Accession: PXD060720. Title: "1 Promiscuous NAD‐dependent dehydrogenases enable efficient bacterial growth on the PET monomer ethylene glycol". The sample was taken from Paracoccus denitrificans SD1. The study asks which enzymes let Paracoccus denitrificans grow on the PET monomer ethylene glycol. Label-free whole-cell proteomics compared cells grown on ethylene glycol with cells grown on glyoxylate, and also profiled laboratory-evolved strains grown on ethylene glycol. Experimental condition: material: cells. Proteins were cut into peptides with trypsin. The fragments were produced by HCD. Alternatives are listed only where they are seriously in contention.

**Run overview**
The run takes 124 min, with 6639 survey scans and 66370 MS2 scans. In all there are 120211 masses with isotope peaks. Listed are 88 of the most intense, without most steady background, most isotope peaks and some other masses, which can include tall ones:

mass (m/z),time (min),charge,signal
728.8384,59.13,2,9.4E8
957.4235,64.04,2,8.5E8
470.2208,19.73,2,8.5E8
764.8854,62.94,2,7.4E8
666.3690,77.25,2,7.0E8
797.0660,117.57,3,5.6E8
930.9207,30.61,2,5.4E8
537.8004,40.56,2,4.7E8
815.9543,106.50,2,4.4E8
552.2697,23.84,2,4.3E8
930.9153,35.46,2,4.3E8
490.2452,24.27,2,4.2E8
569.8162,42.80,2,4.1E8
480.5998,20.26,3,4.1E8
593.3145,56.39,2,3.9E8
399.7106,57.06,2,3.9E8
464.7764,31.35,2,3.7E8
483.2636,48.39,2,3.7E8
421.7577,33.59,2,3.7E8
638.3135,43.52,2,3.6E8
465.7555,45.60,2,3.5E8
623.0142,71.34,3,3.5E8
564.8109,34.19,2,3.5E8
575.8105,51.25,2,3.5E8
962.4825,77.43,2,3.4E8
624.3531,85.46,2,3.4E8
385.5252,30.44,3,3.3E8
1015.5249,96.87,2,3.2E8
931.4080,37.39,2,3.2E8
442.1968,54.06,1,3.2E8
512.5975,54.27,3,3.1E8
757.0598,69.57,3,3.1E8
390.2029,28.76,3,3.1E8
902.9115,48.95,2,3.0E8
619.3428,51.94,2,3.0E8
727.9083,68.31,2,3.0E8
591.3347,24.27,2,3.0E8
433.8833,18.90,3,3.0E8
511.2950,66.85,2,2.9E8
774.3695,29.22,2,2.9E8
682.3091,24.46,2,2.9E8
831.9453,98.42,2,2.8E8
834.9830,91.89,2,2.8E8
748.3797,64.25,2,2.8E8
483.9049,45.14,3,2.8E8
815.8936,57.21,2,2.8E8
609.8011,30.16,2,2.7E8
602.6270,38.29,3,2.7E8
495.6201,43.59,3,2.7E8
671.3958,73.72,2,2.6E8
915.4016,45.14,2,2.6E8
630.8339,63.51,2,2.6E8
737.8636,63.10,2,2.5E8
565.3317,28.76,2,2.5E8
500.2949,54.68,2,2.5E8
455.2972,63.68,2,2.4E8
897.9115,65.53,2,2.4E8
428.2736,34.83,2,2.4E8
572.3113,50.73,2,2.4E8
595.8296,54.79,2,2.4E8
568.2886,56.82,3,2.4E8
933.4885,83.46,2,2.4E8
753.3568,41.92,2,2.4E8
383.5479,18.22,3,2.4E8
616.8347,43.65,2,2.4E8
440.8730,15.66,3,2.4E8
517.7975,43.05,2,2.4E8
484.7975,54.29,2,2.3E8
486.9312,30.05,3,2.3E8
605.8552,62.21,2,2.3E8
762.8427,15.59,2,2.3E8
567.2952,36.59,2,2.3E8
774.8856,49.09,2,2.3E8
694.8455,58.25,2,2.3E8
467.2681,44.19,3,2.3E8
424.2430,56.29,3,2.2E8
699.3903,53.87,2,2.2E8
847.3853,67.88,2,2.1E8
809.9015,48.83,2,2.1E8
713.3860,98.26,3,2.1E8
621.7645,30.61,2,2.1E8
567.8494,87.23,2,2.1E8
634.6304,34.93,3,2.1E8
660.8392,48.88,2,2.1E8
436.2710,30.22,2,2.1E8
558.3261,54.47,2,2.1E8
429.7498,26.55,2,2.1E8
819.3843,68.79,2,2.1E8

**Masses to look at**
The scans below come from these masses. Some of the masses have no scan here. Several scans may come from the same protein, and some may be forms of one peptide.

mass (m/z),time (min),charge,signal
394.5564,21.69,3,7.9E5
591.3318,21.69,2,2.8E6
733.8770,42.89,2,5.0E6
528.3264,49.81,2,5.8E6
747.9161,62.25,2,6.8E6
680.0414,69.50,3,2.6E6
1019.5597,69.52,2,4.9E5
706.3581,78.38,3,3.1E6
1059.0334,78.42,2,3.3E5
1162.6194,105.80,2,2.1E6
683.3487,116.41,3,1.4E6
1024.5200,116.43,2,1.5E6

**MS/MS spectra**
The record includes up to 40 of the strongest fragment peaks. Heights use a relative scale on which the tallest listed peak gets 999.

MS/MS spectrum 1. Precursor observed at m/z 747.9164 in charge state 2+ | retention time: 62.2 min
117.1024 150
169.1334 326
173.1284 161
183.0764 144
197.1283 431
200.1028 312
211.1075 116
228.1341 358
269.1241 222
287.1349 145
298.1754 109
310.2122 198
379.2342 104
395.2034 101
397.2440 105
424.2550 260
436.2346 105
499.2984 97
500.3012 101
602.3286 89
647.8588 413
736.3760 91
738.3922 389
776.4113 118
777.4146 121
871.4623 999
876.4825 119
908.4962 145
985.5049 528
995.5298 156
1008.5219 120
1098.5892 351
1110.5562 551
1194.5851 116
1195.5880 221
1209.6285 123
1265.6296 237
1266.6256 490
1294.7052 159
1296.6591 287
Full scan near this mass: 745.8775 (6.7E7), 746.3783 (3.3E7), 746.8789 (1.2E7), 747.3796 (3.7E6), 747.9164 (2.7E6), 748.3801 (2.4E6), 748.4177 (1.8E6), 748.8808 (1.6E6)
Fragment ions: y6+ at 602.3286; y9+ +PAT at 871.4623; y9++ at 436.2346; y10+ +N at 985.5049; y11+ +L at 1098.5892; y13+ +PV at 1294.7052; y13++ at 647.8588; b3+ +SLP at 298.1754; b4+ +V at 397.2440; b4-H2O+ at 379.2342; b9-NH3+ at 876.4825; a2+ at 173.1284; internal LPV at 310.2122; internal PVLN at 424.2550
Best hit: SLPVLNPATGAEIGR, 90%
Likely interfering peptide: AQSVDSGLPFVYGR, charge 2, m/z 748.38; its peaks: b2+ at 200.1028; b3+ at 287.1349; y3+ at 395.2034; y6+ at 738.3922; y8+ at 908.4962; y9+ at 995.5298; y10+ at 1110.5562; y11+ at 1209.6285; y12+ at 1296.6591

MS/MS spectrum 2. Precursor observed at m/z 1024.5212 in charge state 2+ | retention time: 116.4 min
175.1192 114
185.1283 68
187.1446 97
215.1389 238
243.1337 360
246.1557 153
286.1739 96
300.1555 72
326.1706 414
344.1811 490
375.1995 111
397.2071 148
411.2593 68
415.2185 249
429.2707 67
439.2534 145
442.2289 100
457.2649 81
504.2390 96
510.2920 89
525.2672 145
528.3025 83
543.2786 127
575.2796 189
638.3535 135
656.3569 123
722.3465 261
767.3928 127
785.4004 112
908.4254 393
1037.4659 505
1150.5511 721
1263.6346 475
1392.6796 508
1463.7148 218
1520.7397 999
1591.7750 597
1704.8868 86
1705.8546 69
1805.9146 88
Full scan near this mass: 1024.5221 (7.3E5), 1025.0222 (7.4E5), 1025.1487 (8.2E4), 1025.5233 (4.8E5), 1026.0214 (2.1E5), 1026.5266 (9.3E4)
Fragment ions: y1+ +R at 175.1192; y2+ +A at 246.1557; y3+ +E at 375.1995; y4+ +E at 504.2390; y5+ +A at 575.2796; y6+ +F at 722.3465; y7+ +W at 908.4254; y8+ +E at 1037.4659; y9+ +I at 1150.5511; y10+ +I at 1263.6346; y11+ +E at 1392.6796; y12+ +A at 1463.7148; y13+ +G at 1520.7397; y14+ +A at 1591.7750; y16+ +TL at 1805.9146; b2+ +IE at 243.1337; b3+ +T at 344.1811; b4+ +L at 457.2649; b5+ +A at 528.3025; b7+ +GA at 656.3569; b8+ +E at 785.4004; b3-H2O+ at 326.1706; b4-H2O+ at 439.2534; b5-H2O+ at 510.2920; b7-H2O+ at 638.3535; b8-H2O+ at 767.3928; a2+ at 215.1389; a4+ at 429.2707; internal LA at 185.1283; internal TLA at 286.1739; internal ETLA at 415.2185
Best hit: IETLAGAEIIEWFAEEAR, 99%

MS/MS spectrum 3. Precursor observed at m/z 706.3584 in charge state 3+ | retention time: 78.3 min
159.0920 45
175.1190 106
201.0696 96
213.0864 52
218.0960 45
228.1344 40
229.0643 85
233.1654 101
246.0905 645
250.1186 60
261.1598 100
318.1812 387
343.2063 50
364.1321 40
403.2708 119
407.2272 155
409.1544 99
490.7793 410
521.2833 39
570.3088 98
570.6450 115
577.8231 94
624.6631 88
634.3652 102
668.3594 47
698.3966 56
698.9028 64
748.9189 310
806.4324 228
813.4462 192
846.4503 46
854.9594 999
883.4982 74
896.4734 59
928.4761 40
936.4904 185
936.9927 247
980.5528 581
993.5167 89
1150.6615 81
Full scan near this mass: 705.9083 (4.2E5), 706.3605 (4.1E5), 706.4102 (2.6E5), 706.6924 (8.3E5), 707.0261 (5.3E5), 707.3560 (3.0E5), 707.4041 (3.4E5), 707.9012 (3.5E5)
Fragment ions: y1+ +R at 175.1190; y3+ +PA at 343.2063; y7+ at 813.4462; y7++ at 407.2272; y8+ +D at 928.4761; y9++ +I at 521.2833; y10++ +L at 577.8231; y11++ +L at 634.3652; y12++ +Q at 698.3966; y13++ +T at 748.9189; y14++ +D at 806.4324; y15++ +P at 854.9594; y15+++ at 570.3088; y16++ +Y at 936.4904; y16+++ at 624.6631; y17++ +N at 993.5167; b2+ +MN at 246.0905; b3+ +Y at 409.1544; y5-NH3+ at 668.3594; y15-NH3++ at 846.4503; b2-NH3+ at 229.0643; a2+ at 218.0960; internal PD at 213.0864; immonium W at 159.0920; y15+++ isotope at 570.6450; y12++ isotope at 698.9028; y16++ isotope at 936.9927
Best hit: MNYPDTQLLIDGAWRPAR, 99%
Likely interfering peptide: IFGLPPEQVAAIR, charge 2, m/z 705.91; its peaks: b2+ at 261.1598; b3+ at 318.1812; y8+ at 883.4982; y9+ at 980.5528; y11+ at 1150.6615

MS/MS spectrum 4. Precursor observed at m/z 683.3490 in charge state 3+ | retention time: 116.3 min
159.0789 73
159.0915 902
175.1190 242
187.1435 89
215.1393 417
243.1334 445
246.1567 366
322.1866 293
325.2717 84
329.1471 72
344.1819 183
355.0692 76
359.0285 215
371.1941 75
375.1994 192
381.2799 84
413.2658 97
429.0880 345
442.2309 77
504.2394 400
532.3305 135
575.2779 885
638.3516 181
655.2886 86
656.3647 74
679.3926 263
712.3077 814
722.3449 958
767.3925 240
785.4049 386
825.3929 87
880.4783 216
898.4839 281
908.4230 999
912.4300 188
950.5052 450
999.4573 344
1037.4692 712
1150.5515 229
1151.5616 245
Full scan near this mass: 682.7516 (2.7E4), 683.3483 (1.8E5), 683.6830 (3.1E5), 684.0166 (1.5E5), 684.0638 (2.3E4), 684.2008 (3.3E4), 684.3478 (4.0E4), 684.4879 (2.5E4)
The same neutral mass as scan 2, in a different charge state and at about the same time. Shared peaks include that scan's y2+, y3+, y4+, y5+, y6+, y7+, y8+ and y9+.
Fragment ions: y1+ +R at 175.1190; y2+ +A at 246.1567; y3+ +E at 375.1994; y4+ +E at 504.2394; y5+ +A at 575.2779; y6+ +F at 722.3449; y7+ +W at 908.4230; y8+ +E at 1037.4692; y9+ +I at 1150.5515; b2+ +IE at 243.1334; b3+ +T at 344.1819; b7+ at 656.3647; b8+ +E at 785.4049; b9+ +I at 898.4839; b7-H2O+ at 638.3516; b8-H2O+ at 767.3925; b9-H2O+ at 880.4783; a2+ at 215.1393; internal AGAE at 329.1471; internal GAEI at 371.1941; immonium W at 159.0915; y9+ isotope at 1151.5616
Best hit: IETLAGAEIIEWFAEEAR, 99%
Likely interfering peptide: HPALLFVDGVSSIGSMDFR, charge 3, m/z 683.35; its peaks: y2+ at 322.1866; y5+ at 655.2886; b6+ at 679.3926; y6+ at 712.3077; y7+ at 825.3929; y8+ at 912.4300; b9+ at 950.5052; y9+ at 999.4573

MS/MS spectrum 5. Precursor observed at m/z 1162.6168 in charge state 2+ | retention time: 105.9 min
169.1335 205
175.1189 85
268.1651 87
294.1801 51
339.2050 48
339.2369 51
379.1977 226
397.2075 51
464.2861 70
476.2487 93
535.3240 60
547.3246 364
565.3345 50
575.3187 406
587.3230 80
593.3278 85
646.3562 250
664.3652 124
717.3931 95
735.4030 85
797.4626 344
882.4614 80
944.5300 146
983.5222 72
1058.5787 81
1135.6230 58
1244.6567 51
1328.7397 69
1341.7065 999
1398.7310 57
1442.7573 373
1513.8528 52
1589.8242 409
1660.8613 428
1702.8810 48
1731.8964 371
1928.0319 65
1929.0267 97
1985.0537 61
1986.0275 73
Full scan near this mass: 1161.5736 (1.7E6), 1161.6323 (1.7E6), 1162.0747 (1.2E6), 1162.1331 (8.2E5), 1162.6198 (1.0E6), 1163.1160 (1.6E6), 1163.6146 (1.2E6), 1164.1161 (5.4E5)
Fragment ions: y1+ +R at 175.1189; y5+ at 587.3230; y7+ +PI at 797.4626; y8+ +F at 944.5300; y9+ +N at 1058.5787; y10+ +W at 1244.6567; y11+ +P at 1341.7065; y12+ +T at 1442.7573; y13+ +F at 1589.8242; y14+ +A at 1660.8613; y15+ +A at 1731.8964; y17+ +PV at 1928.0319; y18+ +G at 1985.0537; b4+ at 397.2075; b6+ +PV at 593.3278; b7+ +A at 664.3652; b8+ +A at 735.4030; b9+ +F at 882.4614; b10+ +T at 983.5222; b4-H2O+ at 379.1977; b5-H2O+ at 476.2487; b6-H2O+ at 575.3187; b7-H2O+ at 646.3562; b8-H2O+ at 717.3931; a6+ at 565.3345; internal PLG at 268.1651; internal PVAA at 339.2050; internal PLGPV at 464.2861; internal PLGPVA at 535.3240; y17+ isotope at 1929.0267
Best hit: EPLGPVAAFTPWNFPINQAVR, 99%

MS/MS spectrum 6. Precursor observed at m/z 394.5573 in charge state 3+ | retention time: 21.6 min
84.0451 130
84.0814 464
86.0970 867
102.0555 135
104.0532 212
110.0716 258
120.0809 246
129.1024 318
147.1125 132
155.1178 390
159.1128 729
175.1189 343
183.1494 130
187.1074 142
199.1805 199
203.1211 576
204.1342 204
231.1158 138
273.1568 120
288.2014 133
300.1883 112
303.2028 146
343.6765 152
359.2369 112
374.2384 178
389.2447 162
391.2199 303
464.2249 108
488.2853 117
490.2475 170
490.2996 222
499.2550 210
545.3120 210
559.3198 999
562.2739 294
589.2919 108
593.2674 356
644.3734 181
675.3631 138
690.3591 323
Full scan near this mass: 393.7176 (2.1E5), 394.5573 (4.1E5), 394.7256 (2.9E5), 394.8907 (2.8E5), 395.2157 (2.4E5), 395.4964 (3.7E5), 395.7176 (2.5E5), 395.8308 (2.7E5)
Fragment ions: y1+ +K at 147.1125; y2+ +G at 204.1342; y3+ +V at 303.2028; y4+ +A at 374.2384; y1-H2O+ at 129.1024; y2-NH3+ at 187.1074; b5-H2O+ at 545.3120; b5-H2O++ at 273.1568; b7-NH3+ at 690.3591; immonium K-NH3 at 84.0814; immonium F at 120.0809
Best hit: KVSFTGSTAVGK, 90%

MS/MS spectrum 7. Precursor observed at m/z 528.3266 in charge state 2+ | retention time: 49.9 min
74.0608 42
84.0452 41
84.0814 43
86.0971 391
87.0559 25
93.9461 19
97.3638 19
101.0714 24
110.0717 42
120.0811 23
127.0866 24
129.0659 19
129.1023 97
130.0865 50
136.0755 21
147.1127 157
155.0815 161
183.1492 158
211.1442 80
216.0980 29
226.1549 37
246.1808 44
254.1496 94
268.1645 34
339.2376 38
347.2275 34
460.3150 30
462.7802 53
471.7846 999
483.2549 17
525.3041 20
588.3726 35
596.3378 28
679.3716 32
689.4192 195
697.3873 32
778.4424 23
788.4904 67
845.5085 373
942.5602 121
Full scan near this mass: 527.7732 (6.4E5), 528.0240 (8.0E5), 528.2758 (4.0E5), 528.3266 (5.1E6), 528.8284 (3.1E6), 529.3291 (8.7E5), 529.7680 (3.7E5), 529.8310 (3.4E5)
Fragment ions: y1+ +K at 147.1127; y2+ +V at 246.1808; y3+ +T at 347.2275; y4+ +L at 460.3150; y5+ +Q at 588.3726; y6+ +T at 689.4192; y7+ +V at 788.4904; y8+ +G at 845.5085; y9+ +P at 942.5602; y9++ at 471.7846; b2+ +LP at 211.1442; b3+ +G at 268.1645; b6+ +VTQ at 596.3378; y1-H2O+ at 129.1023; y1-NH3+ at 130.0865; y9-H2O++ at 462.7802; a2+ at 183.1492; internal PG-CO at 127.0866; internal PG at 155.0815; internal PGV at 254.1496; internal PGVTQ at 483.2549; immonium T at 74.0608; immonium Q-NH3 at 84.0452; immonium K-NH3 at 84.0814; immonium L/I at 86.0971; immonium Q at 101.0714
Best hit: LPGVTQLTVK, 99%

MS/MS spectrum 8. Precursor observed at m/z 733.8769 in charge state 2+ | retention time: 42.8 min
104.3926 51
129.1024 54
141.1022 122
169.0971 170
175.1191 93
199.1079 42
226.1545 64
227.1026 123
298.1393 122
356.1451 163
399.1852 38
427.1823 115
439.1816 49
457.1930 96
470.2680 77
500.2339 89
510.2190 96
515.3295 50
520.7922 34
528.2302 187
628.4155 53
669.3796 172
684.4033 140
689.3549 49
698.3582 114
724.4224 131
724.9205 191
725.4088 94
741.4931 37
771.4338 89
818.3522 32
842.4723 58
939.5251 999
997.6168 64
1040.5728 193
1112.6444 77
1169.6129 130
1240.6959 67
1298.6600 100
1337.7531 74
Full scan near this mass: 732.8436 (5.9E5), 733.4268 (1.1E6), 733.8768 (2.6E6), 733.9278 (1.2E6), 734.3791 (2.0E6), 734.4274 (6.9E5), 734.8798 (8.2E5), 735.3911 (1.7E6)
Fragment ions: y1+ +R at 175.1191; y6+ at 684.4033; y7+ +S at 771.4338; y8+ +A at 842.4723; y9+ +P at 939.5251; y9++ at 470.2680; y10+ +T at 1040.5728; y10++ at 520.7922; y11+ +E at 1169.6129; y12+ +E at 1298.6600; y13++ +P at 698.3582; b2+ +AP at 169.0971; b3+ +E at 298.1393; b4+ +E at 427.1823; b5+ +T at 528.2302; y13-H2O++ at 689.3549; b5-H2O+ at 510.2190; a2+ at 141.1022; a4+ at 399.1852; a5+ at 500.2339; internal TP at 199.1079; internal PE at 227.1026; internal PEE at 356.1451; internal PEET at 457.1930
Best hit: APEETPASPAELVR, 99%

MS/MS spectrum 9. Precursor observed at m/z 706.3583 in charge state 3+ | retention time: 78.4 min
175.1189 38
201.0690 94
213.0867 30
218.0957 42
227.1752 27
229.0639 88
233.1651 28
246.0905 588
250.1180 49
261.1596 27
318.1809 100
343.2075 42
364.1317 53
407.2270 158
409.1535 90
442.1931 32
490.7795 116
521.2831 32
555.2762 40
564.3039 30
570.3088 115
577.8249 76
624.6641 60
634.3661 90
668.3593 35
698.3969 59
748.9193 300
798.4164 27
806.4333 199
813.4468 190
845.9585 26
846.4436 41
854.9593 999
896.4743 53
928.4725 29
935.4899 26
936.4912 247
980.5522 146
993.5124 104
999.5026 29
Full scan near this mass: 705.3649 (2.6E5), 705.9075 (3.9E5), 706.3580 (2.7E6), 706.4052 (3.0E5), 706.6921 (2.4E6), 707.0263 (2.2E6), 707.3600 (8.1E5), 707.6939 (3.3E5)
The same precursor as scan 3 and at about the same time. The peaks in common include scan 3's y12++, y13++, y14++, y15++, y15+++, y16++, y16+++ and y17++.
Fragment ions: y1+ +R at 175.1189; y3+ +PA at 343.2075; y7+ at 813.4468; y7++ at 407.2270; y8+ +D at 928.4725; y9++ +I at 521.2831; y10++ +L at 577.8249; y11++ +L at 634.3661; y12++ +Q at 698.3969; y13++ +T at 748.9193; y14++ +D at 806.4333; y15++ +P at 854.9593; y15+++ at 570.3088; y16++ +Y at 936.4912; y16+++ at 624.6641; y17++ +N at 993.5124; b2+ +MN at 246.0905; b3+ +Y at 409.1535; y5-NH3+ at 668.3593; y15-H2O++ at 845.9585; y15-NH3++ at 846.4436; b2-NH3+ at 229.0639; a2+ at 218.0957; internal PD at 213.0867; internal LL at 227.1752; internal PDTQ at 442.1931; internal PDTQL at 555.2762
Best hit: MNYPDTQLLIDGAWRPAR, 99%

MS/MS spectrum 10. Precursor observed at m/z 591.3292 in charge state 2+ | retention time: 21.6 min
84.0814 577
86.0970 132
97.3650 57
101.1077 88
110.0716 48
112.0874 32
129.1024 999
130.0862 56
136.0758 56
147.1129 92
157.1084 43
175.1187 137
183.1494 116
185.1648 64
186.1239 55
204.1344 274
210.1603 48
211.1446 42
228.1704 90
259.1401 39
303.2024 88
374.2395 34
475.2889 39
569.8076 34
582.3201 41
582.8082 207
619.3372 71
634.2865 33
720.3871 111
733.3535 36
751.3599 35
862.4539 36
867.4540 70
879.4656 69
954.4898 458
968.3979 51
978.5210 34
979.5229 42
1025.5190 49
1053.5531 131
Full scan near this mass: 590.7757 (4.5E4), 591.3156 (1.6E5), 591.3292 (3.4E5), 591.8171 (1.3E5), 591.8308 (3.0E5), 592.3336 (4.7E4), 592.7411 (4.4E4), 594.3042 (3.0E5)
The same neutral mass as scan 6, in a different charge state and at about the same time. The peaks in common include scan 6's y1+, y2+, y3+ and y4+.
Fragment ions: y1+ +K at 147.1129; y2+ +G at 204.1344; y3+ +V at 303.2024; y4+ +A at 374.2395; y5+ +T at 475.2889; y7+ +GS at 619.3372; y8+ +T at 720.3871; y9+ +F at 867.4540; y10+ +S at 954.4898; y11+ +V at 1053.5531; b2+ +KV at 228.1704; b9+ at 879.4656; b10+ +V at 978.5210; y1-H2O+ at 129.1024; y1-NH3+ at 130.0862; y2-H2O+ at 186.1239; b2-H2O+ at 210.1603; b2-NH3+ at 211.1446; a1+ at 101.1077; p-H2O++ at 582.3201; immonium K-NH3 at 84.0814; b10+ isotope at 979.5229
Best hit: KVSFTGSTAVGK, 99%

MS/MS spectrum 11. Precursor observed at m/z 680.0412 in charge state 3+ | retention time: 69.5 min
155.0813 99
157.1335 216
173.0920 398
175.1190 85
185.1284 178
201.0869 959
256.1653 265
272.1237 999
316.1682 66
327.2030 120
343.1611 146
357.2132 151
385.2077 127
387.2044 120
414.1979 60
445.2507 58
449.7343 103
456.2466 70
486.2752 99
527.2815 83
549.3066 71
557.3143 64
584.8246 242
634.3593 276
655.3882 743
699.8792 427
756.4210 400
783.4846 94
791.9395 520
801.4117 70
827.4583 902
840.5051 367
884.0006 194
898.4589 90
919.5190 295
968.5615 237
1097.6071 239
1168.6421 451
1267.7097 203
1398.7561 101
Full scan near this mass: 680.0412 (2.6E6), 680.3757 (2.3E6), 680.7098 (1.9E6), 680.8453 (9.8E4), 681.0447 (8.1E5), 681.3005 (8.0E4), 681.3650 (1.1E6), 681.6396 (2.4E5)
Fragment ions: y1+ +R at 175.1190; y4+ +AQA at 445.2507; y6+ +PL at 655.3882; y7+ +K at 783.4846; y8+ +G at 840.5051; y9+ +Q at 968.5615; y10+ +E at 1097.6071; y10++ at 549.3066; y11+ +A at 1168.6421; y11++ at 584.8246; y12+ +V at 1267.7097; y12++ at 634.3593; y13+ +M at 1398.7561; y13++ at 699.8792; y14++ +L at 756.4210; y15++ +A at 791.9395; y16++ +A at 827.4583; y17++ +I at 884.0006; y18++ +A at 919.5190; b2+ +AE at 201.0869; b3+ +A at 272.1237; b4+ +I at 385.2077; b5+ +A at 456.2466; b6+ +A at 527.2815; a2+ at 173.0920; a4+ at 357.2132; internal AI-CO at 157.1335; internal AI at 185.1284; internal AIA at 256.1653; internal ALM at 316.1682; internal AIAA at 327.2030; internal AALM at 387.2044
Best hit: AEAIAALMVAEQGKPLAQAR, 99%

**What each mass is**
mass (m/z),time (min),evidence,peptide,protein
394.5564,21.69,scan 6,KVSFTGSTAVGK,Succinate semialdehyde dehydrogenase (A1BAD6)
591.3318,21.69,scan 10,KVSFTGSTAVGK,Succinate semialdehyde dehydrogenase (A1BAD6)
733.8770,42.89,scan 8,APEETPASPAELVR,Succinate semialdehyde dehydrogenase (A1BAD6)
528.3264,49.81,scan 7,LPGVTQLTVK,Succinate semialdehyde dehydrogenase (A1BAD6)
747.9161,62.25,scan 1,SLPVLNPATGAEIGR,Succinate semialdehyde dehydrogenase (A1BAD6)
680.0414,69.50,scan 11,AEAIAALMVAEQGKPLAQAR,Succinate semialdehyde dehydrogenase (A1BAD6)
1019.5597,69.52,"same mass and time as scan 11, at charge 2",AEAIAALMVAEQGKPLAQAR,Succinate semialdehyde dehydrogenase (A1BAD6)
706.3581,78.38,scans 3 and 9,MNYPDTQLLIDGAWRPAR,Succinate semialdehyde dehydrogenase (A1BAD6)
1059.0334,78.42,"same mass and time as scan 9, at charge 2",MNYPDTQLLIDGAWRPAR,Succinate semialdehyde dehydrogenase (A1BAD6)
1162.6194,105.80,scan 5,EPLGPVAAFTPWNFPINQAVR,Succinate semialdehyde dehydrogenase (A1BAD6)
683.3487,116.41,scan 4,IETLAGAEIIEWFAEEAR,Succinate semialdehyde dehydrogenase (A1BAD6)
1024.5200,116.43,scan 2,IETLAGAEIIEWFAEEAR,Succinate semialdehyde dehydrogenase (A1BAD6)

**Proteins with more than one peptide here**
- Scans 1, 2, 3, 4, 5, 6, 7, 8, 9, 10 and 11: 8 peptides of Succinate semialdehyde dehydrogenase (Pden_4416, A1BAD6). These scans cover residues 1-18, 22-36, 82-119, 130-160, 176-189 and 223-234 of its 477 residues.